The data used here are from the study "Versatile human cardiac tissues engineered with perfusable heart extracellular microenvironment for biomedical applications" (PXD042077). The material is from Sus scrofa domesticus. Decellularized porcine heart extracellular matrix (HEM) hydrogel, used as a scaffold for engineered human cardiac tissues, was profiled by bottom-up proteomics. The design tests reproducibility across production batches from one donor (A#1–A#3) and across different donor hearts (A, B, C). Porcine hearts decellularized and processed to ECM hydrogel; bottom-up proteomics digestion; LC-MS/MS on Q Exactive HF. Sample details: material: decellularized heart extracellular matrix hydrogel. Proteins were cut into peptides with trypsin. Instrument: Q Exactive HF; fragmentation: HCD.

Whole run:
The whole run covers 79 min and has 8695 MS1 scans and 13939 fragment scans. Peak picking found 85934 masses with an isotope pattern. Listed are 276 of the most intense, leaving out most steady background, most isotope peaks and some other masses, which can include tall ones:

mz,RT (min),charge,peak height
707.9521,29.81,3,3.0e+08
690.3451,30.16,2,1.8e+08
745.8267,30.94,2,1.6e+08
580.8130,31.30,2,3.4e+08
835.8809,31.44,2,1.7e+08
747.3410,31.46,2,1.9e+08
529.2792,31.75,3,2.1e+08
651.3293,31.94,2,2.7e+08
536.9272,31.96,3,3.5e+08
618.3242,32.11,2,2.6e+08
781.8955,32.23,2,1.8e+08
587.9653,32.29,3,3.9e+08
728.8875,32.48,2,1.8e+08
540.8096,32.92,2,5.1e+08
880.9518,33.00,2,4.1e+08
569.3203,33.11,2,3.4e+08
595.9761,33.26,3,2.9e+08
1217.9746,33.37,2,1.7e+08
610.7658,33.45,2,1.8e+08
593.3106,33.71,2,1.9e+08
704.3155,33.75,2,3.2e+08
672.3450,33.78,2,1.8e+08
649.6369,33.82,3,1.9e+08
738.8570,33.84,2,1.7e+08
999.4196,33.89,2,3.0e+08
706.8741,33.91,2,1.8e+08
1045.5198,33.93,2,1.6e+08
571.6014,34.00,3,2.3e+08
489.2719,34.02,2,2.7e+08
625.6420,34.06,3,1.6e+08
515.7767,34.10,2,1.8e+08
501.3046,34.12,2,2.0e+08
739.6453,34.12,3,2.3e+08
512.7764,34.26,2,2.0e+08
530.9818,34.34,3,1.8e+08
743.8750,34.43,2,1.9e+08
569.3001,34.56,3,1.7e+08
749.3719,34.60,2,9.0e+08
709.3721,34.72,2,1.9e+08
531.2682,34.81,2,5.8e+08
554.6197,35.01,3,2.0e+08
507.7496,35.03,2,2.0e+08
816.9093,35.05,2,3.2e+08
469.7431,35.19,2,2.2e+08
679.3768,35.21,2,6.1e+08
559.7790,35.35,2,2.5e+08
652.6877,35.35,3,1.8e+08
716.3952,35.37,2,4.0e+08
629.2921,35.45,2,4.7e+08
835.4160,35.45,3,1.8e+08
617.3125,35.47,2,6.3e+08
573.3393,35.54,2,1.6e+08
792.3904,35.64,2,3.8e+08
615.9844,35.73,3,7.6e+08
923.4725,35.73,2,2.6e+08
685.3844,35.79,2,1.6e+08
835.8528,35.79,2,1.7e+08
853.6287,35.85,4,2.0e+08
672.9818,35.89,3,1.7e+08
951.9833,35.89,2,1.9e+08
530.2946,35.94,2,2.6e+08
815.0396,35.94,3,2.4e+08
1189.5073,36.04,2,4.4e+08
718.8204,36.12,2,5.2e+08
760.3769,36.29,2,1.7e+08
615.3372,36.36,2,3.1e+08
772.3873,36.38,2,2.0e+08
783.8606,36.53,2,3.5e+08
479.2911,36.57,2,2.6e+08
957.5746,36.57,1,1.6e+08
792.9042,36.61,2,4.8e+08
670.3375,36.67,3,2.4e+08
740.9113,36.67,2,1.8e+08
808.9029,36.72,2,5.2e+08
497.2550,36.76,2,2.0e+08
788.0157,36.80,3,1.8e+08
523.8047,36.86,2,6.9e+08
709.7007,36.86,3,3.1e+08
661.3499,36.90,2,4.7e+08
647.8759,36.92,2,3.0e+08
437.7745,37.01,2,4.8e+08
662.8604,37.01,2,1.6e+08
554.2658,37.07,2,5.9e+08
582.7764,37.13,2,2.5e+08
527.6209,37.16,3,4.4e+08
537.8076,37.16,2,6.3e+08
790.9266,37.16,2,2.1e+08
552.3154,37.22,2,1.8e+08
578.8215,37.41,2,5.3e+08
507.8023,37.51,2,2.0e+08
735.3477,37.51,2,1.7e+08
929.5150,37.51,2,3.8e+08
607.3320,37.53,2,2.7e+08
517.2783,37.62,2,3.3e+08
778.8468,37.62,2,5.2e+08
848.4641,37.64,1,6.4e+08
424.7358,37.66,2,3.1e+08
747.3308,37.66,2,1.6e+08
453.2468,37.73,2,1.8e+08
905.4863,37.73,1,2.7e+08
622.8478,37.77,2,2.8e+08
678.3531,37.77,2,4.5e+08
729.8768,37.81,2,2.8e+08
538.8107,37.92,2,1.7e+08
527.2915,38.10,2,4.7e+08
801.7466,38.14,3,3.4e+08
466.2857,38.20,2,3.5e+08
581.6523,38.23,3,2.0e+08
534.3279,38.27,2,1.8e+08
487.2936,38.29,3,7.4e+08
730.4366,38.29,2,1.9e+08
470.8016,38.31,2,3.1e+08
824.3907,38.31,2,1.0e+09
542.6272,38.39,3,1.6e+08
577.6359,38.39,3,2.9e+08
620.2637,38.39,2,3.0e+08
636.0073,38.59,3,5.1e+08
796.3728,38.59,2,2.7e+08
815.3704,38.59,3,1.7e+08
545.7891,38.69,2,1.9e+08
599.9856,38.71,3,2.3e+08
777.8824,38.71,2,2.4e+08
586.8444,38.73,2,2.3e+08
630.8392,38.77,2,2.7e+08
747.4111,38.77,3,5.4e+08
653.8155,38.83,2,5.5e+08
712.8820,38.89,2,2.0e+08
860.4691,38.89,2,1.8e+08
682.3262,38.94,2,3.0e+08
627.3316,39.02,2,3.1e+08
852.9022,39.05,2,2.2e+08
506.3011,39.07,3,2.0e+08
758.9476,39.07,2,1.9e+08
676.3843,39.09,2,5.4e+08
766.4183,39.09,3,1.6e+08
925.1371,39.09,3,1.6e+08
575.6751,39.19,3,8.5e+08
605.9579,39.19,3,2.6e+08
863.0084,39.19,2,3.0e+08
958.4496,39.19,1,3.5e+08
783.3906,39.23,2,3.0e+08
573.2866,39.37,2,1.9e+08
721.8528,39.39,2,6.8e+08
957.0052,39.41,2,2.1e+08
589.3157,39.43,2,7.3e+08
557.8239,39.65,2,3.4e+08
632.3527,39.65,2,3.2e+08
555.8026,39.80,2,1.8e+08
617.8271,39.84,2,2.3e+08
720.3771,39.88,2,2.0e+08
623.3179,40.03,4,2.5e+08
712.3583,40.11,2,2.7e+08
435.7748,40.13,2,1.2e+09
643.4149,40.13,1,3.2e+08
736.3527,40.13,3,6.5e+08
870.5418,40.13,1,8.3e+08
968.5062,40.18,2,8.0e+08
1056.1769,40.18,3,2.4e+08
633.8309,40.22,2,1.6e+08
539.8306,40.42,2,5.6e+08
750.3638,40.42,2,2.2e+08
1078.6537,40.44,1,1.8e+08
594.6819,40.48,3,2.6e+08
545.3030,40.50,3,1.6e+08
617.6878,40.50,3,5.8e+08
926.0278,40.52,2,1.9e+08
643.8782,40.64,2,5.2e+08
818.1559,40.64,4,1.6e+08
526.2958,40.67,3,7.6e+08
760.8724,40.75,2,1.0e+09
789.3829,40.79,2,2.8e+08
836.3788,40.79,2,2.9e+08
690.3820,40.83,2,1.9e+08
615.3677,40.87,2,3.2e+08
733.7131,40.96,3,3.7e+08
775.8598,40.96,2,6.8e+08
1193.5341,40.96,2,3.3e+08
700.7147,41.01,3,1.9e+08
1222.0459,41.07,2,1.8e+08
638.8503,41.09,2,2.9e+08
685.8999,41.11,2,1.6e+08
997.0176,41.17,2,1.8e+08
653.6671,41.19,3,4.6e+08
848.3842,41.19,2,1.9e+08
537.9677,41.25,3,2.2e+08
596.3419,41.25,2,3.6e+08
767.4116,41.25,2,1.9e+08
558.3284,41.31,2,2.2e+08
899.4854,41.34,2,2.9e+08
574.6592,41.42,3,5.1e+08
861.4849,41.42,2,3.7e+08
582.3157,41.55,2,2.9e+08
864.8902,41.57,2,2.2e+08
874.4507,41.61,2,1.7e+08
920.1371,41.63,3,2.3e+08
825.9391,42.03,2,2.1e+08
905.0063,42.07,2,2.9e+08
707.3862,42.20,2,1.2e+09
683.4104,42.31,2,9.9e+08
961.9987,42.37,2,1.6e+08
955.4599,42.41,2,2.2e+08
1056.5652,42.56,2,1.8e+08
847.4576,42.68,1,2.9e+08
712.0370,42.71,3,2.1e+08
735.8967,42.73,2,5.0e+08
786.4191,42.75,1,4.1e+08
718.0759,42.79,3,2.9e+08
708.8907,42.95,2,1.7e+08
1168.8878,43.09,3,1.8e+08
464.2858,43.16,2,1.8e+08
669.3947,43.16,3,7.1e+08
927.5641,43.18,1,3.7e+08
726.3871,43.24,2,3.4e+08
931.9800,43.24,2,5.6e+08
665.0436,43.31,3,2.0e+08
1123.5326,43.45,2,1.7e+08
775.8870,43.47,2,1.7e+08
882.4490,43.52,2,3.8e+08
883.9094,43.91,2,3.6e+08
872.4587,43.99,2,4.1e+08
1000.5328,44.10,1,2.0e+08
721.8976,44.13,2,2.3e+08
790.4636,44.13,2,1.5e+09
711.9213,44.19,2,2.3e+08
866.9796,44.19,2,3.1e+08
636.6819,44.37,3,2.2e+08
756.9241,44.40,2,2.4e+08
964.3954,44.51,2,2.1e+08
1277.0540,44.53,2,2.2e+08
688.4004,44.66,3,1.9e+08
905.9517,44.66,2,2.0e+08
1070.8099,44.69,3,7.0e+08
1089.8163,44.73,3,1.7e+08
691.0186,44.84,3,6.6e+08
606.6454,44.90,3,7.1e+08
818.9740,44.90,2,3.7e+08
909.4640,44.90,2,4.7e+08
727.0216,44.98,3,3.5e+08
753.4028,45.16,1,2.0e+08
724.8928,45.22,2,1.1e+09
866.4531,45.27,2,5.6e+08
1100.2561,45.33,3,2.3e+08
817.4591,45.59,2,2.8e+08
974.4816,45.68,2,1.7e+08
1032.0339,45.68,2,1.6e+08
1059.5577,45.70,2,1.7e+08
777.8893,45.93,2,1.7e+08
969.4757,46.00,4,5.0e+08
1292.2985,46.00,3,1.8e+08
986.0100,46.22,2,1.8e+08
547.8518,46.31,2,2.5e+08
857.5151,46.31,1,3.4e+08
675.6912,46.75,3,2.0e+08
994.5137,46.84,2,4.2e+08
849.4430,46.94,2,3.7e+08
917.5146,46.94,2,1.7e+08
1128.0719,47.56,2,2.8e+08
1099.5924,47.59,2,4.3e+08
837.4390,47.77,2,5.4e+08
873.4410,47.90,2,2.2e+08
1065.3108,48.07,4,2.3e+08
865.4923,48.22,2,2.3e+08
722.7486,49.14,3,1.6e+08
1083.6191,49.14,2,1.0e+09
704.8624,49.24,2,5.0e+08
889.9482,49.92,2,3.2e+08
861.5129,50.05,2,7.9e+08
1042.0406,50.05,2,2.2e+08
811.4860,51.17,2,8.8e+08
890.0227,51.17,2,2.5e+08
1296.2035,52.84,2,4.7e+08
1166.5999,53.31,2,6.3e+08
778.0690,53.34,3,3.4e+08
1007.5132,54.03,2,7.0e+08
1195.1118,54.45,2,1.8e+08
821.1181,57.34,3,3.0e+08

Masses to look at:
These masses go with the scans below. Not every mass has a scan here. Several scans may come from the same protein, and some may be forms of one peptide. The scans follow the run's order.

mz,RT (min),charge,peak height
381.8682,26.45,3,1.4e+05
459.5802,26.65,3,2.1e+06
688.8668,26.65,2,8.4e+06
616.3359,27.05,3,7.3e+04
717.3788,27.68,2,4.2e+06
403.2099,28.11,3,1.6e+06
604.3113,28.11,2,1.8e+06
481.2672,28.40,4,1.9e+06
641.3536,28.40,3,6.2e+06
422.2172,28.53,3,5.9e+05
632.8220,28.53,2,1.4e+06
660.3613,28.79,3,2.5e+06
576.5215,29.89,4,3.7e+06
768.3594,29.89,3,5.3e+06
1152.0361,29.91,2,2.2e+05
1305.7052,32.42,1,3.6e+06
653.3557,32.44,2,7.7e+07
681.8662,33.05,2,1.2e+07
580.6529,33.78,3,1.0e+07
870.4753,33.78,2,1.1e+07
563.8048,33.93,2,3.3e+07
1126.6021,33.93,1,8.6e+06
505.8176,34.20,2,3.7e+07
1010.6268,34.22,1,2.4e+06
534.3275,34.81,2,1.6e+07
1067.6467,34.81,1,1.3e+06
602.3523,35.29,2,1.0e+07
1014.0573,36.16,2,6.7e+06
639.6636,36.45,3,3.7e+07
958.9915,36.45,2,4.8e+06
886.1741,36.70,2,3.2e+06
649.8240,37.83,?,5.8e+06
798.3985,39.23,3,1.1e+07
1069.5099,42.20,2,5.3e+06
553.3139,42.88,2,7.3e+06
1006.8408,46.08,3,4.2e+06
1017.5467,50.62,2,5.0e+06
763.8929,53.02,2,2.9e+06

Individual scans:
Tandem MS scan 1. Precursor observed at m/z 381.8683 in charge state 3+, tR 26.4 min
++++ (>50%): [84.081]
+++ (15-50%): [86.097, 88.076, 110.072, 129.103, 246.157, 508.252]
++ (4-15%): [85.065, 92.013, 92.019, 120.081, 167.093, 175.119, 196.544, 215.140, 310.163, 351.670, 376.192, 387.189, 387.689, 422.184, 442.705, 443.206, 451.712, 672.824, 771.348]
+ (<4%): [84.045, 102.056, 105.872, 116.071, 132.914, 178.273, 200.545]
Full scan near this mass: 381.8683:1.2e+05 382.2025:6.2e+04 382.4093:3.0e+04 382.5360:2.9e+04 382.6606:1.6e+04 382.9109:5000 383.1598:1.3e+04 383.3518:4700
First choice: KIEAH[+57.0215]FDAR 75%
Protein: Titin (A0A8D0P1X1), if the peptide is right
Peak identities: 175.119 is y1, 246.157 is y2, 508.252 is y4, 351.670 is y5++, 387.189 is y6++, 451.712 is y7++, 442.705 is y7-H2O++, 310.163 is b5-NH3++, 376.192 is p-NH3+++, 84.045 is Imm-E-H2O, 84.081 is Imm-K-NH3, 86.097 is Imm-L/I, 102.056 is Imm-E, 110.072 is Imm-H, 120.081 is Imm-F, 443.206 is y7-H2O++ 13C

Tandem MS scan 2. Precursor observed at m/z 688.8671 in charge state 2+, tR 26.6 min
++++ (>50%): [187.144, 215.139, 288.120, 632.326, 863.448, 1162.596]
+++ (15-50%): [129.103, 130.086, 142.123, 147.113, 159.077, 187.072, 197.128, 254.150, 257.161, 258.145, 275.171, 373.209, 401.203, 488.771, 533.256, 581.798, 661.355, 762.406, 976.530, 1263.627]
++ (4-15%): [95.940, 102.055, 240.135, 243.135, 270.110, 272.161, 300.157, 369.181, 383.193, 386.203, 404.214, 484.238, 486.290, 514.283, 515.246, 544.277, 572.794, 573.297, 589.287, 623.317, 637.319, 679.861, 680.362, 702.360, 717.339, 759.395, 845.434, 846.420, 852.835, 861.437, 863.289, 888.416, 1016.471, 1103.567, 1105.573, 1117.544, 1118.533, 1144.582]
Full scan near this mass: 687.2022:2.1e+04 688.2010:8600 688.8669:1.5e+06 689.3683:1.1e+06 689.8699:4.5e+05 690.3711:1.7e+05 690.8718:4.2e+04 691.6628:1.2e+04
First choice: ITGEITTKEEQK 99%
Protein: Titin (A0A8D0P1X1)
Peak identities: 147.113 is y1, 275.171 is y2, 404.214 is y3, 533.256 is y4, 661.355 is y5, 762.406 is y6, 863.448 is y7, 976.530 is y8, 488.771 is y8++, 1105.573 is y9, 1162.596 is y10, 581.798 is y10++, 1263.627 is y11, 632.326 is y11++, 215.139 is b2, 272.161 is b3, 401.203 is b4, 514.283 is b5, 129.103 is y1-H2O, 130.086 is y1-NH3, 257.161 is y2-H2O, 258.145 is y2-NH3, 386.203 is y3-H2O, 515.246 is y4-H2O, 845.434 is y7-H2O, 846.420 is y7-NH3, 1144.582 is y10-H2O, 572.794 is y10-H2O++, 573.297 is y10-NH3++, 623.317 is y11-H2O++, 197.128 is b2-H2O, 254.150 is b3-H2O, 383.193 is b4-H2O, 187.144 is a2, 373.209 is a4, 486.290 is a5, 679.861 is p-H2O++, 680.362 is p-NH3++, 159.077 is internal TG, 187.072 is internal GE, 243.135 is internal EI, 270.110 is internal TGE-H2O, 288.120 is internal TGE, 300.157 is internal GEI, 102.055 is Imm-E

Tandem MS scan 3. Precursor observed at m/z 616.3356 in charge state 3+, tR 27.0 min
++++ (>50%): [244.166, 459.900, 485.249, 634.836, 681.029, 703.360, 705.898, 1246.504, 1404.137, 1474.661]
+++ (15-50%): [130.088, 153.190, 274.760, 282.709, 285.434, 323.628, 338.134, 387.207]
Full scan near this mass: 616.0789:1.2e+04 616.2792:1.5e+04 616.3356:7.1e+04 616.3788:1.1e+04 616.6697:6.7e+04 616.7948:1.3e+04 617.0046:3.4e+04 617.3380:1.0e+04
First choice: VAEHPPRPASEPHVVPK 60%
Protein: Titin (A0A8D0P1X1), if the peptide is right
Peak identities: 244.166 is y2, 705.898 is y13++, 703.360 is b13++, 130.088 is y1-NH3

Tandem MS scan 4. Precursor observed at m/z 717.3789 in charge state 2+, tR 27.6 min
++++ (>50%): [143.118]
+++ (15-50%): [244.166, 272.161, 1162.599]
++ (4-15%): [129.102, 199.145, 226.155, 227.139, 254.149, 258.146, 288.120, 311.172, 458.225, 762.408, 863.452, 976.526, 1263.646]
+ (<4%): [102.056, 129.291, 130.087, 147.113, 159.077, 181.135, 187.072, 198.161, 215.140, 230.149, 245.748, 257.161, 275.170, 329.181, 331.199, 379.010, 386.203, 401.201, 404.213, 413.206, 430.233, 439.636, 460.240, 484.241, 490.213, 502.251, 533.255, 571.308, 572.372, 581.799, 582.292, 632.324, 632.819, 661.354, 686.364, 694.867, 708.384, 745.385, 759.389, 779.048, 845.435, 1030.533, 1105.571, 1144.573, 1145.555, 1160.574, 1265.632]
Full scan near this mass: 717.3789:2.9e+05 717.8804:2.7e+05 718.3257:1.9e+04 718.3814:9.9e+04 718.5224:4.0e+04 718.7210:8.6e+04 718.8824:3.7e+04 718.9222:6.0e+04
Relative to scan 2, the neutral mass is about 57.02 Da heavier. Recurring here: that scan's y6, y7, y8, y9, y10, y10++, y11 and y11++. Moved by the same mass: scan 2's b2 to 272.161, b3 to 329.181, b4 to 458.225, b5 to 571.308.
First choice: [+57.0215]-ITGEITTKEEQK 80%
Protein: Titin (A0A8D0P1X1), if the peptide is right
Peak identities: 147.113 is y1, 275.170 is y2, 404.213 is y3, 533.255 is y4, 661.354 is y5, 762.408 is y6, 863.452 is y7, 976.526 is y8, 1105.571 is y9, 1162.599 is y10, 581.799 is y10++, 1263.646 is y11, 632.324 is y11++, 272.161 is b2, 329.181 is b3, 458.225 is b4, 571.308 is b5, 1030.533 is b9, 129.102 is y1-H2O, 130.087 is y1-NH3, 257.161 is y2-H2O, 258.146 is y2-NH3, 386.203 is y3-H2O, 745.385 is y6-NH3, 845.435 is y7-H2O, 1144.573 is y10-H2O, 1145.555 is y10-NH3, 254.149 is b2-H2O, 311.172 is b3-H2O, 143.118 is a1, 244.166 is a2, 708.384 is p-H2O++, 159.077 is internal TG, 187.072 is internal GE, 215.140 is internal IT, 230.149 is internal TK, 288.120 is internal TGE, 331.199 is internal TTK, 401.201 is internal TGEI, 460.240 is internal TTKE, 102.056 is Imm-E

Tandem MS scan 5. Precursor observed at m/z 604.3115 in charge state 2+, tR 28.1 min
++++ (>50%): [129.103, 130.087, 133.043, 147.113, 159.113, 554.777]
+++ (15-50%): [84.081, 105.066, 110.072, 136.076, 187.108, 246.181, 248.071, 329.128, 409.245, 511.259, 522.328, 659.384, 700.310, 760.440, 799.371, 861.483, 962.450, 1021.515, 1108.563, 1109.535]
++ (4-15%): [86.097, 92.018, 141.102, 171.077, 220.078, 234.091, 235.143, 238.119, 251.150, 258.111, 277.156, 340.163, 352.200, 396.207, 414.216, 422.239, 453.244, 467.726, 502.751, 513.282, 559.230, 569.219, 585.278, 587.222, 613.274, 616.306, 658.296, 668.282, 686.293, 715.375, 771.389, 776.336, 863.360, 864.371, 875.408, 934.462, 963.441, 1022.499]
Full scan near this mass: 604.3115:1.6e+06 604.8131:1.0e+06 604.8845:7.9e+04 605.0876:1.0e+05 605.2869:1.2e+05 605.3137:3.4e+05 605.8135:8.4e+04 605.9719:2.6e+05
First choice: VSC[+57.0215]TTHLYVK 99%
Protein: a variant or close relative of Titin (A0A8D0P1X1)
Peak identities: 147.113 is y1, 246.181 is y2, 409.245 is y3, 522.328 is y4, 659.384 is y5, 760.440 is y6, 861.483 is y7, 1021.515 is y8, 511.259 is y8++, 554.777 is y9++, 187.108 is b2, 686.293 is b6, 799.371 is b7, 962.450 is b8, 129.103 is y1-H2O, 130.087 is y1-NH3, 422.239 is y7-H2O++, 502.751 is y8-NH3++, 329.128 is b3-H2O, 668.282 is b6-H2O, 159.113 is a2, 658.296 is a6, 248.071 is internal SC[+57.0215], 251.150 is internal HL, 277.156 is internal LY, 340.163 is internal TTH, 352.200 is internal THL, 414.216 is internal HLY, 453.244 is internal TTHL, 513.282 is internal HLYV, 84.081 is Imm-K-NH3, 86.097 is Imm-L/I, 110.072 is Imm-H, 133.043 is Imm-C(cam), 136.076 is Imm-Y

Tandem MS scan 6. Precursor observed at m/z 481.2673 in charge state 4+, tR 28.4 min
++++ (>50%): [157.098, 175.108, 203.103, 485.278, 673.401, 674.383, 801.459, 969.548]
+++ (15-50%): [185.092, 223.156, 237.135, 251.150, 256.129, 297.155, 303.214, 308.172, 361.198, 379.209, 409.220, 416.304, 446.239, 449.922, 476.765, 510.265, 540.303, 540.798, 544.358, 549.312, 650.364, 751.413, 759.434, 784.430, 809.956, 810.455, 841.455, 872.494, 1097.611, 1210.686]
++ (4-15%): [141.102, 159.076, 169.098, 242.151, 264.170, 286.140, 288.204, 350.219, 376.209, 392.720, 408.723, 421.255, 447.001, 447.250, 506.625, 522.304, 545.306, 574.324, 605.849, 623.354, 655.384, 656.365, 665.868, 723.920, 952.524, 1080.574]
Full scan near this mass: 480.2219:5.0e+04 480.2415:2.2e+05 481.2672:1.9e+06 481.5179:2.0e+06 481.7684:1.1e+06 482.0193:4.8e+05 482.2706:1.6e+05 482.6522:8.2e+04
First choice: TTTTAVHIQPAQEQIRK 99%
Protein: Titin (A0A8D0P1X1)
Peak identities: 303.214 is y2, 416.304 is y3, 544.358 is y4, 673.401 is y5, 801.459 is y6, 872.494 is y7, 969.548 is y8, 485.278 is y8++, 1097.611 is y9, 549.312 is y9++, 1210.686 is y10, 605.849 is y10++, 674.383 is y11++, 449.922 is y11+++, 723.920 is y12++, 759.434 is y13++, 506.625 is y13+++, 809.956 is y14++, 540.303 is y14+++, 203.103 is b2, 264.170 is y4-NH3++, 655.384 is y5-H2O, 656.365 is y5-NH3, 784.430 is y6-NH3, 392.720 is y6-NH3++, 952.524 is y8-NH3, 1080.574 is y9-NH3, 540.798 is y9-NH3++, 665.868 is y11-NH3++, 185.092 is b2-H2O, 286.140 is b3-H2O, 175.108 is a2, 476.765 is p-H2O++++, 141.102 is internal PA-CO, 169.098 is internal PA, 223.156 is internal HI-CO, 237.135 is internal VH, 242.151 is internal IQ, 251.150 is internal HI, 297.155 is internal QPA, 308.172 is internal AVH, 350.219 is internal VHI, 379.209 is internal HIQ, 409.220 is internal TAVH, 421.255 is internal AVHI, 810.455 is y14++ 13C

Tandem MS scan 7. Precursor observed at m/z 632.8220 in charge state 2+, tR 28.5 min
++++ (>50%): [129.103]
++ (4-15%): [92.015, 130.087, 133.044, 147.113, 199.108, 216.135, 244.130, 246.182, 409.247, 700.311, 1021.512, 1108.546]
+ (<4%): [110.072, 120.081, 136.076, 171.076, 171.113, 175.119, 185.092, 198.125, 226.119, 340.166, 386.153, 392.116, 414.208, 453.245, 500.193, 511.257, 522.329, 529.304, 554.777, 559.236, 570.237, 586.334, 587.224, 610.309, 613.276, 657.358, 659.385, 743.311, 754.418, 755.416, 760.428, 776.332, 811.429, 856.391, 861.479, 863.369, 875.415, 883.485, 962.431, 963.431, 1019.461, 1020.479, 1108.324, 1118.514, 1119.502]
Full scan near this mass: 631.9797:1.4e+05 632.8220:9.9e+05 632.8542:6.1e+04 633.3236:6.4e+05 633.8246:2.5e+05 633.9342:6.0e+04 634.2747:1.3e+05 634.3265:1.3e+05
Against scan 5, this peptide measures about 57.02 Da heavier. Shared peaks include scan 5's y3, y4, y5, y6, y7, y8, y8++ and y9++. Shifted by that mass: scan 5's b2 to 244.130, b6 to 743.311, b7 to 856.391, b8 to 1019.461.
First choice: [+57.0215]-VSC[+57.0215]TTHLYVK 85%
Protein: a variant or close relative of Titin (A0A8D0P1X1)
Peak identities: 147.113 is y1, 246.182 is y2, 409.247 is y3, 522.329 is y4, 659.385 is y5, 760.428 is y6, 861.479 is y7, 1021.512 is y8, 511.257 is y8++, 1108.546 is y9, 554.777 is y9++, 244.130 is b2, 743.311 is b6, 856.391 is b7, 1019.461 is b8, 1118.514 is b9, 130.087 is y1-NH3, 226.119 is b2-H2O, 386.153 is b3-H2O, 129.103 is a1, 216.135 is a2, 453.245 is internal TTHL, 500.193 is internal C[+57.0215]TTH, 110.072 is Imm-H, 133.044 is Imm-C(cam), 136.076 is Imm-Y

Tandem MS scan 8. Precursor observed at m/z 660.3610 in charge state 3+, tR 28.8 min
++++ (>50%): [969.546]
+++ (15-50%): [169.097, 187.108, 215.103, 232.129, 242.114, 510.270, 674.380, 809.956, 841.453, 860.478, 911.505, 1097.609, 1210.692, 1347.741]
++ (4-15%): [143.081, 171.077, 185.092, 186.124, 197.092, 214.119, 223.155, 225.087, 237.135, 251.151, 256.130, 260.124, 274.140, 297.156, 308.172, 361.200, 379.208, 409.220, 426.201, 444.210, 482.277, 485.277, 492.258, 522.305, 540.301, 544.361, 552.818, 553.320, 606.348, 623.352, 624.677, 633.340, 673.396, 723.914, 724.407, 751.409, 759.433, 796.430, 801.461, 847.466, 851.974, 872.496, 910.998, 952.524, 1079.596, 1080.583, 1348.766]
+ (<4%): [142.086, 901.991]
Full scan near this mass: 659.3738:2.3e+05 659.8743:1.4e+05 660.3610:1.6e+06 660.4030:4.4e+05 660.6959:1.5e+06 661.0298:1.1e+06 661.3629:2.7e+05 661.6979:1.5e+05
Compared with scan 6, this peptide measures about 57.02 Da heavier. The peaks in common include that scan's y8, y8++, y9, y10, y11++, y12++, y13++ and y14++. Moved by the same mass: scan 6's b2 to 260.124.
First choice: [+57.0215]-TTTTAVHIQPAQEQIRK 80%
Protein: Titin (A0A8D0P1X1), if the peptide is right
Peak identities: 544.361 is y4, 673.396 is y5, 801.461 is y6, 872.496 is y7, 969.546 is y8, 485.277 is y8++, 1097.609 is y9, 1210.692 is y10, 1347.741 is y11, 674.380 is y11++, 723.914 is y12++, 759.433 is y13++, 809.956 is y14++, 860.478 is y15++, 910.998 is y16++, 260.124 is b2, 952.524 is y8-NH3, 1079.596 is y9-H2O, 1080.583 is y9-NH3, 540.301 is y9-H2O++, 851.974 is y15-NH3++, 901.991 is y16-H2O++, 242.114 is b2-H2O, 444.210 is b4-H2O, 232.129 is a2, 169.097 is internal PA, 223.155 is internal HI-CO, 237.135 is internal VH, 251.151 is internal HI, 256.130 is internal TTA-H2O, 274.140 is internal TTA, 297.156 is internal QPA, 308.172 is internal AVH, 379.208 is internal HIQ, 409.220 is internal TAVH, 426.201 is internal PAQE, 911.505 is y16++ 13C

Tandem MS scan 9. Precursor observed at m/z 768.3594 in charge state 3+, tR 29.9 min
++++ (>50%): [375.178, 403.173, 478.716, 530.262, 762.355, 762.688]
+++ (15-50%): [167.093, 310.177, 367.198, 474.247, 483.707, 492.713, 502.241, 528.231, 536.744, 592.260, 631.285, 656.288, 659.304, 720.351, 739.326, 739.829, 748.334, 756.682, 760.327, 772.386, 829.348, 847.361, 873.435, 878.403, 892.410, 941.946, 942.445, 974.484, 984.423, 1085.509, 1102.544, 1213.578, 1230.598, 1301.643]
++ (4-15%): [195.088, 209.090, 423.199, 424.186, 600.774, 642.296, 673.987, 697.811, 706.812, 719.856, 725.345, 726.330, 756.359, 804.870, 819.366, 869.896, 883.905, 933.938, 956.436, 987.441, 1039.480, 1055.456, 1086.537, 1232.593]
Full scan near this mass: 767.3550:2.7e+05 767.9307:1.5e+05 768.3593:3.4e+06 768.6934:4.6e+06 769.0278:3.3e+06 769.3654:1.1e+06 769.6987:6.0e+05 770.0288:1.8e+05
First choice: EPGHVEESHAQQTTLEYGYK 99%
Protein: Titin (A0A8D0P1X1)
Peak identities: 310.177 is y2, 367.198 is y3, 530.262 is y4, 659.304 is y5, 772.386 is y6, 873.435 is y7, 974.484 is y8, 1102.544 is y9, 1230.598 is y10, 1301.643 is y11, 719.856 is y12++, 892.410 is y15++, 941.946 is y16++, 673.987 is y17+++, 725.345 is y19+++, 1085.509 is y9-NH3, 1213.578 is y10-NH3, 883.905 is y15-NH3++, 209.090 is b2-H2O, 403.173 is b4-H2O, 502.241 is b5-H2O, 631.285 is b6-H2O, 760.327 is b7-H2O, 847.361 is b8-H2O, 424.186 is b8-H2O++, 984.423 is b9-H2O, 492.713 is b9-H2O++, 1055.456 is b10-H2O, 528.231 is b10-H2O++, 592.260 is b11-H2O++, 656.288 is b12-H2O++, 706.812 is b13-H2O++, 878.403 is b16-H2O++, 762.355 is p-H2O+++, 762.688 is p-NH3+++, 167.093 is internal GH-CO, 195.088 is internal GH, 423.199 is internal GHVE, 942.445 is y16++ 13C

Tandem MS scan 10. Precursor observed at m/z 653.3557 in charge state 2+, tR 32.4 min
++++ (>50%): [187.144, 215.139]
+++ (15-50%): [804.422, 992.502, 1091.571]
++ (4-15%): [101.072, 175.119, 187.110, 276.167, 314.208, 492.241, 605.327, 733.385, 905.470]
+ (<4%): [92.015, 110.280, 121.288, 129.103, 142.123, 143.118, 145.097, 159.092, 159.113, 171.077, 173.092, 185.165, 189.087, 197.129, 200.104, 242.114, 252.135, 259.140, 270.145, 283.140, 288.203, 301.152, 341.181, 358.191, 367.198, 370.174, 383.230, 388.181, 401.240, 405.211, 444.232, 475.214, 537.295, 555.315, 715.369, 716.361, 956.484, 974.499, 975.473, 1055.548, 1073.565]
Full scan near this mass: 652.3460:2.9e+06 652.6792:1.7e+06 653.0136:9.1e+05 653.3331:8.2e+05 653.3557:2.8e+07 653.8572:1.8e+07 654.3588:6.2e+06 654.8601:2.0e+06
First choice: TIVSTAQISETR 99%
Protein: Titin (A0A8D0P1X1)
Peak identities: 175.119 is y1, 276.167 is y2, 405.211 is y3, 492.241 is y4, 605.327 is y5, 733.385 is y6, 367.198 is y6++, 804.422 is y7, 905.470 is y8, 992.502 is y9, 1091.571 is y10, 215.139 is b2, 314.208 is b3, 401.240 is b4, 259.140 is y2-NH3, 388.181 is y3-NH3, 475.214 is y4-NH3, 715.369 is y6-H2O, 716.361 is y6-NH3, 358.191 is y6-H2O++, 444.232 is y8-H2O++, 974.499 is y9-H2O, 975.473 is y9-NH3, 1073.565 is y10-H2O, 197.129 is b2-H2O, 383.230 is b4-H2O, 555.315 is b6-H2O, 187.144 is a2, 145.097 is internal TA-CO, 159.113 is internal VS-CO, 171.077 is internal ST-H2O, 173.092 is internal TA, 187.110 is internal VS, 189.087 is internal ST, 200.104 is internal AQ, 283.140 is internal TAQ-H2O, 301.152 is internal TAQ, 101.072 is Imm-Q

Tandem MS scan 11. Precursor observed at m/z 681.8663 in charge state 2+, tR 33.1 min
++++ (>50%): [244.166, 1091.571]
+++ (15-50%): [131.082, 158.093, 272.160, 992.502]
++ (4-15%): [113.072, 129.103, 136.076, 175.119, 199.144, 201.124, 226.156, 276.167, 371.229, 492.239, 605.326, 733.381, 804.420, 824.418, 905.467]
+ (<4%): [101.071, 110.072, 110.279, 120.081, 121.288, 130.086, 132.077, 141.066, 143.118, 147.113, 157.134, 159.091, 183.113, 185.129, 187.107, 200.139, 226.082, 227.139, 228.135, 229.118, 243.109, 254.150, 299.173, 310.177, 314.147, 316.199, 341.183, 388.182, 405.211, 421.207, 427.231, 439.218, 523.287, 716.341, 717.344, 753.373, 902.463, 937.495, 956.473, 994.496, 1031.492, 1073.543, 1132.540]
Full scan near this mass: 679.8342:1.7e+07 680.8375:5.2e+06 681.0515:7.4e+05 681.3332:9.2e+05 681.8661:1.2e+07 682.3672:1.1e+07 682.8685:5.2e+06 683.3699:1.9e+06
Against scan 10, this peptide measures about 57.02 Da heavier. The peaks in common include that scan's y3, y4, y5, y6, y7, y8, y9 and y10. Shifted by that mass: scan 10's b2 to 272.160, b3 to 371.229.
First choice: [+57.0215]-TIVSTAQISETR 60%
Protein: Titin (A0A8D0P1X1), if the peptide is right
Peak identities: 175.119 is y1, 276.167 is y2, 405.211 is y3, 492.239 is y4, 605.326 is y5, 733.381 is y6, 804.420 is y7, 905.467 is y8, 992.502 is y9, 1091.571 is y10, 272.160 is b2, 371.229 is b3, 158.093 is y1-NH3, 388.182 is y3-NH3, 254.150 is b2-H2O, 131.082 is a1, 244.166 is a2, 183.113 is internal IS-H2O, 187.107 is internal VS, 201.124 is internal IS, 101.071 is Imm-Q

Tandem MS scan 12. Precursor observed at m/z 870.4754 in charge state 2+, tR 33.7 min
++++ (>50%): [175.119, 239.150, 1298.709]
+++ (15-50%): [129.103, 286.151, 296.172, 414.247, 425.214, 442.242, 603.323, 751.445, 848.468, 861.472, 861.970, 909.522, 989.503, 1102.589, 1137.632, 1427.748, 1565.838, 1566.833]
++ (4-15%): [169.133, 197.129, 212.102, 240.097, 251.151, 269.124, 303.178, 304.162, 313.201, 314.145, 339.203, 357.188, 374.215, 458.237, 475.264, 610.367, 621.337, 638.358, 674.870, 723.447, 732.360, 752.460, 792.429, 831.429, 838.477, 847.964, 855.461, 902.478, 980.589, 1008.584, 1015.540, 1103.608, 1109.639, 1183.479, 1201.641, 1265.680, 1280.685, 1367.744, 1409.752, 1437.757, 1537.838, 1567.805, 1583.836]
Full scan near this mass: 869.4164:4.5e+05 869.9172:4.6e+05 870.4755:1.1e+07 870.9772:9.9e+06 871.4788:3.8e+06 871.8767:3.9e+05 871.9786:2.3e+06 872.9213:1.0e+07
First choice: [+57.0215]-VREPVISAVEQTAQR 90%
Protein: Titin (A0A8D0P1X1)
Peak identities: 175.119 is y1, 303.178 is y2, 374.215 is y3, 475.264 is y4, 603.323 is y5, 732.360 is y6, 831.429 is y7, 902.478 is y8, 989.503 is y9, 1102.589 is y10, 1201.641 is y11, 1298.709 is y12, 1427.748 is y13, 1583.836 is y14, 792.429 is y14++, 313.201 is b2, 442.242 is b3, 638.358 is b5, 751.445 is b6, 838.477 is b7, 909.522 is b8, 1008.584 is b9, 1137.632 is b10, 1265.680 is b11, 1437.757 is b13, 1565.838 is b14, 286.151 is y2-NH3, 357.188 is y3-NH3, 458.237 is y4-NH3, 1280.685 is y12-H2O, 1409.752 is y13-H2O, 1566.833 is y14-NH3, 296.172 is b2-NH3, 425.214 is b3-NH3, 621.337 is b5-NH3, 674.870 is b12-H2O++, 129.103 is a1, 414.247 is a3, 610.367 is a5, 723.447 is a6, 980.589 is a9, 1109.639 is a10, 1537.838 is a14, 861.472 is p-H2O++, 861.970 is p-NH3++, 169.133 is internal PV-CO, 197.129 is internal PV

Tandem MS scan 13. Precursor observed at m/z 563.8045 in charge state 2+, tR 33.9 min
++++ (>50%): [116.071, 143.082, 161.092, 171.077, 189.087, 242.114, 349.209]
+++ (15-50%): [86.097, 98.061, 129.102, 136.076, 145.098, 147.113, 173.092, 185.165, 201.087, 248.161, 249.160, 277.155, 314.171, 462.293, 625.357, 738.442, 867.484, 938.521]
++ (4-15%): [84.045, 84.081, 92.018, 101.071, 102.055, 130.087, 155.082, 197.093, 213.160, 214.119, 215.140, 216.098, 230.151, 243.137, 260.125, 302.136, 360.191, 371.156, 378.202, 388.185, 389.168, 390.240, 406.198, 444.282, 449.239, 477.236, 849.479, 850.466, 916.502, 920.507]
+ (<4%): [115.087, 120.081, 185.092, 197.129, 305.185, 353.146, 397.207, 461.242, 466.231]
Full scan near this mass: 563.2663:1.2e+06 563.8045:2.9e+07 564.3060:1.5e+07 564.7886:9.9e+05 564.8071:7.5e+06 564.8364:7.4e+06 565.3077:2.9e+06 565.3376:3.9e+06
First choice: STAELYLTTK 99%
Protein: a variant or close relative of Titin (A0A8D0P1X1)
Peak identities: 147.113 is y1, 248.161 is y2, 349.209 is y3, 462.293 is y4, 625.357 is y5, 738.442 is y6, 867.484 is y7, 938.521 is y8, 189.087 is b2, 260.125 is b3, 389.168 is b4, 129.102 is y1-H2O, 130.087 is y1-NH3, 230.151 is y2-H2O, 444.282 is y4-H2O, 849.479 is y7-H2O, 920.507 is y8-H2O, 171.077 is b2-H2O, 242.114 is b3-H2O, 371.156 is b4-H2O, 161.092 is a2, 145.098 is internal TA-CO, 155.082 is internal TA-H2O, 173.092 is internal TA, 197.129 is internal LT-H2O, 201.087 is internal AE, 215.140 is internal LT, 249.160 is internal LY-CO, 277.155 is internal LY, 302.136 is internal TAE, 314.171 is internal AEL, 360.191 is internal YLT-H2O, 378.202 is internal YLT, 388.185 is internal ELY-H2O, 390.240 is internal LYL, 406.198 is internal ELY, 477.236 is internal AELY, 84.045 is Imm-E-H2O, 84.081 is Imm-K-NH3, 86.097 is Imm-L/I, 102.055 is Imm-E, 136.076 is Imm-Y

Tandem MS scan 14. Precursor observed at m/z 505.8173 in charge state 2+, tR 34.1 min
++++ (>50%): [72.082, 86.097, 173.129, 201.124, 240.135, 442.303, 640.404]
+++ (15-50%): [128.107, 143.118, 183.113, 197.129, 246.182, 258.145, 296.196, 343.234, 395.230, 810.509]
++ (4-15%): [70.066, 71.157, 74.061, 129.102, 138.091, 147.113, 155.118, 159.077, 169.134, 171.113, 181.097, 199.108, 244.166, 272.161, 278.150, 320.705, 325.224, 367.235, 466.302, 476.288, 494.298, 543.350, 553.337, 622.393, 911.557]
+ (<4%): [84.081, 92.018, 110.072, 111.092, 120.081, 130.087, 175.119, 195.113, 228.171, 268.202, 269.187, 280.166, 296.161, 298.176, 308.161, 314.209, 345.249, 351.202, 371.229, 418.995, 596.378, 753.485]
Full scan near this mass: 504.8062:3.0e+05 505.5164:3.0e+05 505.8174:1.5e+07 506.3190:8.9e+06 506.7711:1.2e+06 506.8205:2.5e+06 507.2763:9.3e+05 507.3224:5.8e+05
First choice: VTGIPTPVVK 99%
Protein: Titin (A0A8D0P1X1)
Peak identities: 147.113 is y1, 246.182 is y2, 345.249 is y3, 442.303 is y4, 543.350 is y5, 640.404 is y6, 320.705 is y6++, 753.485 is y7, 810.509 is y8, 911.557 is y9, 201.124 is b2, 258.145 is b3, 371.229 is b4, 129.102 is y1-H2O, 130.087 is y1-NH3, 228.171 is y2-H2O, 622.393 is y6-H2O, 183.113 is b2-H2O, 240.135 is b3-H2O, 173.129 is a2, 343.234 is a4, 143.118 is internal GI-CO, 159.077 is internal TG, 169.134 is internal PV-CO, 171.113 is internal GI, 181.097 is internal PT-H2O, 197.129 is internal PV, 199.108 is internal PT, 272.161 is internal TGI, 278.150 is internal PTP-H2O, 280.166 is internal TPV-H2O, 296.161 is internal PTP, 296.196 is internal PVV, 298.176 is internal TPV, 395.230 is internal PTPV, 494.298 is internal PTPVV, 70.066 is Imm-P, 72.082 is Imm-V, 74.061 is Imm-T, 84.081 is Imm-K-NH3, 86.097 is Imm-L/I

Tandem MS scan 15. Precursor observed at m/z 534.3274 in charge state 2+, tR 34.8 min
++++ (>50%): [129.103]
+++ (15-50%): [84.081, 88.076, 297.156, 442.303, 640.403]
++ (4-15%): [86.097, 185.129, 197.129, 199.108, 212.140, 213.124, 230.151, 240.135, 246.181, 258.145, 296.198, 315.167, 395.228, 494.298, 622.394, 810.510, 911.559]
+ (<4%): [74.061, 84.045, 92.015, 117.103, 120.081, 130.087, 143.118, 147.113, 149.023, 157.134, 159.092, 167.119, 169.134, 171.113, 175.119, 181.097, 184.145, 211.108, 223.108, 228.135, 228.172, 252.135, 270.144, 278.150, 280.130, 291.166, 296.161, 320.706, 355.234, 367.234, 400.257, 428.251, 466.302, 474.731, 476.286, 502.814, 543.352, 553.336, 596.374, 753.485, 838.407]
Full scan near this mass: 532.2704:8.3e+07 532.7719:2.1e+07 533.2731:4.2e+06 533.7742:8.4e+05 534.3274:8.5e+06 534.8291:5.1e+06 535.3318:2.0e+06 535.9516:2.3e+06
Compared with scan 14, the neutral mass is about 57.02 Da heavier. Shared peaks include scan 14's y2, y4, y5, y6, y6++, y7, y8 and y9. Shifted by that mass: that scan's b2 to 258.145, b3 to 315.167, b4 to 428.251.
First choice: [+57.0215]-VTGIPTPVVK 90%
Protein: Titin (A0A8D0P1X1)
Peak identities: 147.113 is y1, 246.181 is y2, 442.303 is y4, 543.352 is y5, 640.403 is y6, 320.706 is y6++, 753.485 is y7, 810.510 is y8, 911.559 is y9, 258.145 is b2, 315.167 is b3, 428.251 is b4, 130.087 is y1-NH3, 228.172 is y2-H2O, 622.394 is y6-H2O, 240.135 is b2-H2O, 297.156 is b3-H2O, 129.103 is a1, 230.151 is a2, 400.257 is a4, 143.118 is internal GI-CO, 169.134 is internal PV-CO, 171.113 is internal GI, 181.097 is internal PT-H2O, 197.129 is internal PV, 199.108 is internal PT, 278.150 is internal PTP-H2O, 296.161 is internal PTP, 296.198 is internal PVV, 395.228 is internal PTPV, 494.298 is internal PTPVV, 74.061 is Imm-T, 84.081 is Imm-K-NH3, 86.097 is Imm-L/I

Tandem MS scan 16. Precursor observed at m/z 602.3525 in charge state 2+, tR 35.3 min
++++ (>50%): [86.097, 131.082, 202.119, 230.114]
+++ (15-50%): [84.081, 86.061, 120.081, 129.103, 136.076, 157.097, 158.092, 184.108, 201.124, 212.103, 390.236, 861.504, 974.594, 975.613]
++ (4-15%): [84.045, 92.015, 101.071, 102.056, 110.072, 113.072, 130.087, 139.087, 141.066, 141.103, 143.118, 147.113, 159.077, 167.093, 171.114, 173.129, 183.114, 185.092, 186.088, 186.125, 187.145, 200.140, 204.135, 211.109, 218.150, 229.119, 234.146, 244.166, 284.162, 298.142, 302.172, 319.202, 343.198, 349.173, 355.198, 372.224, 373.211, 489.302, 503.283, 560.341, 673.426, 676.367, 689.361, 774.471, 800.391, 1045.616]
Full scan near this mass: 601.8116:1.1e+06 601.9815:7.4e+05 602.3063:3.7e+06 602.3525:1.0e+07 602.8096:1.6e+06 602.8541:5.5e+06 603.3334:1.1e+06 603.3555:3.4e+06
First choice: [+57.0215]-TALSTIAVATAK 85%
Protein: Titin (A0A8D0P1X1)
Peak identities: 147.113 is y1, 218.150 is y2, 319.202 is y3, 390.236 is y4, 489.302 is y5, 560.341 is y6, 673.426 is y7, 774.471 is y8, 861.504 is y9, 974.594 is y10, 1045.616 is y11, 159.077 is b1, 230.114 is b2, 343.198 is b3, 129.103 is y1-H2O, 130.087 is y1-NH3, 200.140 is y2-H2O, 201.124 is y2-NH3, 302.172 is y3-NH3, 372.224 is y4-H2O, 373.211 is y4-NH3, 212.103 is b2-H2O, 131.082 is a1, 202.119 is a2, 143.118 is internal AV-CO, 171.114 is internal AV, 84.081 is Imm-K-NH3, 86.097 is Imm-L/I

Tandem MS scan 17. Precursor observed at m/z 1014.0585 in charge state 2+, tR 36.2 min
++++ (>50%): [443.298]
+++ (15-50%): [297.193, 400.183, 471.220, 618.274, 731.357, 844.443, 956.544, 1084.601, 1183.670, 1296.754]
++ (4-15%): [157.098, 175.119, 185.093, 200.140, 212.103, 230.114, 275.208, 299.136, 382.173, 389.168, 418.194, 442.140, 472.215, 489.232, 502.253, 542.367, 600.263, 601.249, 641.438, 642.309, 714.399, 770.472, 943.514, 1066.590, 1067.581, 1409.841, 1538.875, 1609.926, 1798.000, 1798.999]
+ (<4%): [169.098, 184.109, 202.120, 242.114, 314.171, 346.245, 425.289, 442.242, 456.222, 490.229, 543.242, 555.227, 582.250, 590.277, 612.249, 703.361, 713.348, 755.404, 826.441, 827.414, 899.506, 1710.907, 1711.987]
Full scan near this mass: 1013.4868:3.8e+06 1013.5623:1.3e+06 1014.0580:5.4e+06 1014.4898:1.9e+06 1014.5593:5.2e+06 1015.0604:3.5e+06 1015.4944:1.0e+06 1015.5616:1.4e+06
First choice: [+57.0215]-ATSTAELLVQGEEVVPAKK 70%
Protein: Titin (A0A8D0P1X1), if the peptide is right
Peak identities: 275.208 is y2, 346.245 is y3, 443.298 is y4, 542.367 is y5, 641.438 is y6, 770.472 is y7, 956.544 is y9, 1084.601 is y10, 1183.670 is y11, 1296.754 is y12, 1409.841 is y13, 1538.875 is y14, 1609.926 is y15, 1798.000 is y17, 230.114 is b2, 418.194 is b4, 489.232 is b5, 618.274 is b6, 731.357 is b7, 844.443 is b8, 943.514 is b9, 425.289 is y4-H2O, 1066.590 is y10-H2O, 1067.581 is y10-NH3, 212.103 is b2-H2O, 299.136 is b3-H2O, 400.183 is b4-H2O, 471.220 is b5-H2O, 600.263 is b6-H2O, 713.348 is b7-H2O, 202.120 is a2, 590.277 is a6, 703.361 is a7, 169.098 is internal PA, 200.140 is internal AK, 297.193 is internal PAK, 314.171 is internal AEL, 389.168 is internal STAE, 1798.999 is y17 13C

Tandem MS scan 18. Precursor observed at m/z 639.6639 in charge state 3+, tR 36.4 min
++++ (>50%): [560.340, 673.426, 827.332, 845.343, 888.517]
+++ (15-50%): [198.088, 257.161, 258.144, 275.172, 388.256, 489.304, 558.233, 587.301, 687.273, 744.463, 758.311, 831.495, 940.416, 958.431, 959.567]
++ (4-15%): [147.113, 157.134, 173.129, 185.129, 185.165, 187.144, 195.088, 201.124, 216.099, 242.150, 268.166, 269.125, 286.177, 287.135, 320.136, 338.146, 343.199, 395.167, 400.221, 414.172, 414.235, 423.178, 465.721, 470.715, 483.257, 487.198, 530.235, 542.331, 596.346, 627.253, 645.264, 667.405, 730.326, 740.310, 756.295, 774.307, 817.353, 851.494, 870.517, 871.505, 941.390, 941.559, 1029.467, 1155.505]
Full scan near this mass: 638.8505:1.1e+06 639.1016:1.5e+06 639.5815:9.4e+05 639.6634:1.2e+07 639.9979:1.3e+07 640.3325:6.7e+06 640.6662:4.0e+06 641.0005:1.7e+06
First choice: AEHGYEASIAGSAIATLQK 99%
Protein: Titin (A0A8D0P1X1)
Peak identities: 147.113 is y1, 275.172 is y2, 388.256 is y3, 489.304 is y4, 560.340 is y5, 673.426 is y6, 744.463 is y7, 831.495 is y8, 888.517 is y9, 338.146 is b3, 395.167 is b4, 198.088 is b4++, 558.233 is b5, 687.273 is b6, 758.311 is b7, 845.343 is b8, 423.178 is b8++, 958.431 is b9, 1029.467 is b10, 257.161 is y2-H2O, 258.144 is y2-NH3, 542.331 is y5-H2O, 320.136 is b3-H2O, 827.332 is b8-H2O, 414.172 is b8-H2O++, 940.416 is b9-H2O, 470.715 is b9-H2O++, 1155.505 is b12-H2O, 530.235 is a5, 817.353 is a8, 157.134 is internal IA-CO, 173.129 is internal SI-CO, 185.129 is internal IA, 195.088 is internal HG, 201.124 is internal SI, 216.099 is internal AGS, 242.150 is internal LQ, 268.166 is internal IAT-H2O, 286.177 is internal IAT, 287.135 is internal AGSA, 343.199 is internal TLQ, 414.235 is internal ATLQ, 487.198 is internal EHGY

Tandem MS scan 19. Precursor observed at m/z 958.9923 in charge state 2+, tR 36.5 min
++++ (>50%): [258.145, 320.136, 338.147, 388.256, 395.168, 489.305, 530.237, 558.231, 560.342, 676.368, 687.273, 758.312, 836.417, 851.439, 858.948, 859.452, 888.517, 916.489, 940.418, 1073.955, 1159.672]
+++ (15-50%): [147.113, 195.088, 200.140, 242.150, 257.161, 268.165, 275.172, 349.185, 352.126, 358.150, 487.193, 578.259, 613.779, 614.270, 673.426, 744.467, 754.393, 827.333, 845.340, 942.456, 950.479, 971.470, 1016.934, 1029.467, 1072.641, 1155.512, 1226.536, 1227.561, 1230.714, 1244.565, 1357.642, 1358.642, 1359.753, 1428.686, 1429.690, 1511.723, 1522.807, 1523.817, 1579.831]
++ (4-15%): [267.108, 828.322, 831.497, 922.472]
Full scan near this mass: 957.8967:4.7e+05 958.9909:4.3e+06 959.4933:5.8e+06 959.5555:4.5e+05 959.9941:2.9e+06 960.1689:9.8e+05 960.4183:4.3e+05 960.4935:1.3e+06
Same neutral mass as scan 18, at another charge and at about the same time. The peaks in common include scan 18's y2, y3, y4, y5, y6, y7, y8 and y9.
First choice: AEHGYEASIAGSAIATLQK 99%
Protein: Titin (A0A8D0P1X1)
Peak identities: 147.113 is y1, 275.172 is y2, 388.256 is y3, 489.305 is y4, 560.342 is y5, 673.426 is y6, 744.467 is y7, 831.497 is y8, 888.517 is y9, 1072.641 is y11, 1159.672 is y12, 1230.714 is y13, 1359.753 is y14, 1522.807 is y15, 1579.831 is y16, 858.948 is y17++, 338.147 is b3, 395.168 is b4, 558.231 is b5, 687.273 is b6, 758.312 is b7, 845.340 is b8, 1029.467 is b10, 1244.565 is b13, 1357.642 is b14, 1428.686 is b15, 257.161 is y2-H2O, 258.145 is y2-NH3, 320.136 is b3-H2O, 827.333 is b8-H2O, 940.418 is b9-H2O, 1155.512 is b12-H2O, 578.259 is b12-H2O++, 1226.536 is b13-H2O, 613.779 is b13-H2O++, 1511.723 is b16-H2O, 530.237 is a5, 950.479 is p-NH3++, 195.088 is internal HG, 242.150 is internal LQ, 267.108 is internal EH, 358.150 is internal HGY, 487.193 is internal EHGY, 859.452 is y17++ 13C, 1358.642 is b14 13C, 1429.690 is b15 13C, 1523.817 is y15 13C

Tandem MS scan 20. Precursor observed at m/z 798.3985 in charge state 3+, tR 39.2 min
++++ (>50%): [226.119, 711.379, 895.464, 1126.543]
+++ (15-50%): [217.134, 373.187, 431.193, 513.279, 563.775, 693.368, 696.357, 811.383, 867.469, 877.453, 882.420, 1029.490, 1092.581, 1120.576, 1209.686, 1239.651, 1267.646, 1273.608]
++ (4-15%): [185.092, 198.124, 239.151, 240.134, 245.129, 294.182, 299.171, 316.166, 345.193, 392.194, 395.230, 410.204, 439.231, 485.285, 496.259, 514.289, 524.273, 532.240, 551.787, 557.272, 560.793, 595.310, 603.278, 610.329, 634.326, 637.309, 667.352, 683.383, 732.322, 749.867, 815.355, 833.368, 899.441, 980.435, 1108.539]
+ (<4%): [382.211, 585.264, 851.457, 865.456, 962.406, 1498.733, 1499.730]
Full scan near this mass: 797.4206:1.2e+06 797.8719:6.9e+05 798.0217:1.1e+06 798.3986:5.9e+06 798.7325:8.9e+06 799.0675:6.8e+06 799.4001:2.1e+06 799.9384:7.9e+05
First choice: [+57.0215]-VRAEPTPSPQFPFADTAETFK 55% or VRAE[+57.0215]PTPSPQFPFADTAETFK 10%
Protein: Titin (A0A8D0P1X1), if the peptide is right
Peak identities for the leading candidate: 294.182 is y2, 395.230 is y3, 524.273 is y4, 595.310 is y5, 696.357 is y6, 811.383 is y7, 882.420 is y8, 1029.490 is y9, 1126.543 is y10, 563.775 is y10++, 1273.608 is y11, 637.309 is y11++, 1498.733 is y13, 749.867 is y13++, 513.279 is b4, 610.329 is b5, 711.379 is b6, 895.464 is b8, 1120.576 is b10, 560.793 is b10++, 1267.646 is b11, 634.326 is b11++, 1108.539 is y10-H2O, 693.368 is b6-H2O, 877.453 is b8-H2O, 439.231 is b8-H2O++, 551.787 is b10-H2O++, 485.285 is a4, 683.383 is a6, 867.469 is a8, 1092.581 is a10, 1239.651 is a11, 185.092 is internal PS, 198.124 is internal PQ-CO, 217.134 is internal FP-CO, 226.119 is internal PQ, 245.129 is internal FP, 316.166 is internal PFA, 373.187 is internal PQF, 410.204 is internal PSPQ, 431.193 is internal PFAD, 532.240 is internal PFADT, 557.272 is internal PSPQF, 603.278 is internal PFADTA, 1499.730 is y13 13C

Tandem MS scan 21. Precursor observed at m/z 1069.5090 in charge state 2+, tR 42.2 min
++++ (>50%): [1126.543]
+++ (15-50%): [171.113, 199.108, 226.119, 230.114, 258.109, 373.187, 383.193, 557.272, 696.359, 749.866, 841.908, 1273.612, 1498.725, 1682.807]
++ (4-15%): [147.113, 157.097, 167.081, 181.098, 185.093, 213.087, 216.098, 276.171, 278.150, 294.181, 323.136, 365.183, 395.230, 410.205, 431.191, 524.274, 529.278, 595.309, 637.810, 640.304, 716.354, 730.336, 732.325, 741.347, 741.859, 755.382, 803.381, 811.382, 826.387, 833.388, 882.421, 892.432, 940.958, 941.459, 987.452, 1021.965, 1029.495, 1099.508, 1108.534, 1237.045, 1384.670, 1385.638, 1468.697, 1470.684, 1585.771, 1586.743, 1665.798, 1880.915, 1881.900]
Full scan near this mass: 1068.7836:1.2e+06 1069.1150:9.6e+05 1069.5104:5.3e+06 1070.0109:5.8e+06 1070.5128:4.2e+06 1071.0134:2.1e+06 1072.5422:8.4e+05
First choice: [+57.0215]-AEPTPSPQFPFADTAETFK 70%
Protein: Titin (A0A8D0P1X1), if the peptide is right
Peak identities: 147.113 is y1, 294.181 is y2, 395.230 is y3, 524.274 is y4, 595.309 is y5, 696.359 is y6, 811.382 is y7, 882.421 is y8, 1029.495 is y9, 1126.543 is y10, 1273.612 is y11, 1498.725 is y13, 749.866 is y13++, 1585.771 is y14, 1682.807 is y15, 841.908 is y15++, 892.432 is y16++, 1880.915 is y17, 940.958 is y17++, 258.109 is b2, 276.171 is y2-H2O, 1108.534 is y10-H2O, 741.347 is y13-NH3++, 1665.798 is y15-NH3, 833.388 is y15-NH3++, 230.114 is a2, 157.097 is internal PS-CO, 167.081 is internal PS-H2O, 171.113 is internal PT-CO, 181.098 is internal PT-H2O, 185.093 is internal PS, 199.108 is internal PT, 226.119 is internal PQ, 373.187 is internal PQF, 383.193 is internal PTPS, 410.205 is internal PSPQ, 431.191 is internal PFAD, 557.272 is internal PSPQF, 941.459 is y17++ 13C

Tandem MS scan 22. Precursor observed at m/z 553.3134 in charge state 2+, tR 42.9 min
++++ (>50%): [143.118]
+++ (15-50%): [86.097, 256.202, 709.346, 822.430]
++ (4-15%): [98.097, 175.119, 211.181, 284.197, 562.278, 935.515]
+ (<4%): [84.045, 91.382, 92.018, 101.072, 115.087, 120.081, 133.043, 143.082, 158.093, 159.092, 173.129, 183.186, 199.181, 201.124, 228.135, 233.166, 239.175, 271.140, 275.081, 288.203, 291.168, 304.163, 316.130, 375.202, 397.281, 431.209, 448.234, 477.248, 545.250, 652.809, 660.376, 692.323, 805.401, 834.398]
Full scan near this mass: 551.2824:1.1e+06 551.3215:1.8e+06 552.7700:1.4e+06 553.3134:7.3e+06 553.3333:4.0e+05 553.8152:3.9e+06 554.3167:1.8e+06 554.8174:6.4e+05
First choice: [+57.0215]-ILLFNC[+57.0215]LR 90%
Protein: Sushi domain-containing protein (CD55, A0A8D1VVP0)
Peak identities: 175.119 is y1, 288.203 is y2, 448.234 is y3, 562.278 is y4, 709.346 is y5, 822.430 is y6, 935.515 is y7, 284.197 is b2, 397.281 is b3, 158.093 is y1-NH3, 431.209 is y3-NH3, 545.250 is y4-NH3, 692.323 is y5-NH3, 805.401 is y6-NH3, 143.118 is a1, 256.202 is a2, 275.081 is internal NC[+57.0215], 375.202 is internal LFN, 86.097 is Imm-L/I, 120.081 is Imm-F, 133.043 is Imm-C(cam)

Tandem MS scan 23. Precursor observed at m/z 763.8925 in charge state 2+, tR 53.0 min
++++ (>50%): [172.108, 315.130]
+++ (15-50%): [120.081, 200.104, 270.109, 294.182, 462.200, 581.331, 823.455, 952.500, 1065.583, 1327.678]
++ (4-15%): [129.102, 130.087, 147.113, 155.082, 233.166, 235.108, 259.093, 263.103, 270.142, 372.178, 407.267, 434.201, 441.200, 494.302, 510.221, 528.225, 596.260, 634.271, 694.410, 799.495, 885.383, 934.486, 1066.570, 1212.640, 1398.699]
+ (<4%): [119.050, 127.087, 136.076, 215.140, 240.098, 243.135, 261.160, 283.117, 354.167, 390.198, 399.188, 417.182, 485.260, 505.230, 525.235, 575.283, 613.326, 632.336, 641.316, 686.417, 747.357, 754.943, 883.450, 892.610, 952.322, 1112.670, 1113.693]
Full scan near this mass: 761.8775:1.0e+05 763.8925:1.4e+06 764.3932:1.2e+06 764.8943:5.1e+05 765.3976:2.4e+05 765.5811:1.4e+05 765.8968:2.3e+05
First choice: [+57.0215]-AADFIEELSSLFK 70%
Protein: Myopalladin (MYPN, A0A8D0W447), if the peptide is right
Peak identities: 147.113 is y1, 294.182 is y2, 407.267 is y3, 494.302 is y4, 581.331 is y5, 694.410 is y6, 823.455 is y7, 952.500 is y8, 1065.583 is y9, 1212.640 is y10, 1327.678 is y11, 200.104 is b2, 315.130 is b3, 462.200 is b4, 575.283 is b5, 129.102 is y1-H2O, 130.087 is y1-NH3, 934.486 is y8-H2O, 172.108 is a2, 434.201 is a4, 215.140 is internal IE-CO, 233.166 is internal FI-CO, 235.108 is internal DF-CO, 243.135 is internal IE, 259.093 is internal EE, 261.160 is internal FI, 263.103 is internal DF, 354.167 is internal IEE-H2O, 372.178 is internal IEE, 485.260 is internal IEEL, 505.230 is internal DFIE, 120.081 is Imm-F

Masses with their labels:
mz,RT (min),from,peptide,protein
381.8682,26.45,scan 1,KIEAH[+57.0215]FDAR (uncertain),"Titin (A0A8D0P1X1), if the peptide is right"
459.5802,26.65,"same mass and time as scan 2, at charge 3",ITGEITTKEEQK,Titin (A0A8D0P1X1)
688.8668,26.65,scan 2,ITGEITTKEEQK,Titin (A0A8D0P1X1)
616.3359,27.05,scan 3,VAEHPPRPASEPHVVPK (uncertain),"Titin (A0A8D0P1X1), if the peptide is right"
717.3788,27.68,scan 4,[+57.0215]-ITGEITTKEEQK (uncertain),"Titin (A0A8D0P1X1), if the peptide is right"
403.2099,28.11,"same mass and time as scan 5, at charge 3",VSC[+57.0215]TTHLYVK,a variant or close relative of Titin (A0A8D0P1X1)
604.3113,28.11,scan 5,VSC[+57.0215]TTHLYVK,a variant or close relative of Titin (A0A8D0P1X1)
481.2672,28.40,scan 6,TTTTAVHIQPAQEQIRK,Titin (A0A8D0P1X1)
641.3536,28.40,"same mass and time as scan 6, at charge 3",TTTTAVHIQPAQEQIRK,Titin (A0A8D0P1X1)
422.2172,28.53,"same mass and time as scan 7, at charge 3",[+57.0215]-VSC[+57.0215]TTHLYVK,a variant or close relative of Titin (A0A8D0P1X1)
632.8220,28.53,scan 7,[+57.0215]-VSC[+57.0215]TTHLYVK,a variant or close relative of Titin (A0A8D0P1X1)
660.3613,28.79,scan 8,[+57.0215]-TTTTAVHIQPAQEQIRK (uncertain),"Titin (A0A8D0P1X1), if the peptide is right"
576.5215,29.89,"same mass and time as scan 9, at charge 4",EPGHVEESHAQQTTLEYGYK,Titin (A0A8D0P1X1)
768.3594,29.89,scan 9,EPGHVEESHAQQTTLEYGYK,Titin (A0A8D0P1X1)
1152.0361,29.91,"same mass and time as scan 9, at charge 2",EPGHVEESHAQQTTLEYGYK,Titin (A0A8D0P1X1)
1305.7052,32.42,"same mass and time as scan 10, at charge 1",TIVSTAQISETR,Titin (A0A8D0P1X1)
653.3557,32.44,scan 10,TIVSTAQISETR,Titin (A0A8D0P1X1)
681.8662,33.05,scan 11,[+57.0215]-TIVSTAQISETR (uncertain),"Titin (A0A8D0P1X1), if the peptide is right"
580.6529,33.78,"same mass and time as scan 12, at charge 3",[+57.0215]-VREPVISAVEQTAQR,Titin (A0A8D0P1X1)
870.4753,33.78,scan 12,[+57.0215]-VREPVISAVEQTAQR,Titin (A0A8D0P1X1)
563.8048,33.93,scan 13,STAELYLTTK,a variant or close relative of Titin (A0A8D0P1X1)
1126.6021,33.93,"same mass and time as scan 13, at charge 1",STAELYLTTK,a variant or close relative of Titin (A0A8D0P1X1)
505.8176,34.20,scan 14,VTGIPTPVVK,Titin (A0A8D0P1X1)
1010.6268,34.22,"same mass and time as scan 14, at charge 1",VTGIPTPVVK,Titin (A0A8D0P1X1)
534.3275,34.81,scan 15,[+57.0215]-VTGIPTPVVK,Titin (A0A8D0P1X1)
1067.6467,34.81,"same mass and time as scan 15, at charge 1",[+57.0215]-VTGIPTPVVK,Titin (A0A8D0P1X1)
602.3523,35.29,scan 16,[+57.0215]-TALSTIAVATAK,Titin (A0A8D0P1X1)
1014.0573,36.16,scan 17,[+57.0215]-ATSTAELLVQGEEVVPAKK (uncertain),"Titin (A0A8D0P1X1), if the peptide is right"
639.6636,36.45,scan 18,AEHGYEASIAGSAIATLQK,Titin (A0A8D0P1X1)
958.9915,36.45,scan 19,AEHGYEASIAGSAIATLQK,Titin (A0A8D0P1X1)
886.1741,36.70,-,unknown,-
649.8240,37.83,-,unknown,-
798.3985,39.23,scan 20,[+57.0215]-VRAEPTPSPQFPFADTAETFK (uncertain),"Titin (A0A8D0P1X1), if the peptide is right"
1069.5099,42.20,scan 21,[+57.0215]-AEPTPSPQFPFADTAETFK (uncertain),"Titin (A0A8D0P1X1), if the peptide is right"
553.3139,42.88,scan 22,[+57.0215]-ILLFNC[+57.0215]LR,CD55
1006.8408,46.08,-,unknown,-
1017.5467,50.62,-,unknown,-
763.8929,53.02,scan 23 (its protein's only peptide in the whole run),[+57.0215]-AADFIEELSSLFK (uncertain),"MYPN, if the peptide is right (rests on one peptide)"

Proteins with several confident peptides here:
- Scans 2, 5, 6, 7, 9, 10, 12, 13, 14, 15, 16, 18 and 19: 10 peptides of Titin (A0A8D0P1X1) or of its close relatives. Scans 1, 3, 4, 8, 11, 17, 20 and 21 may belong here too.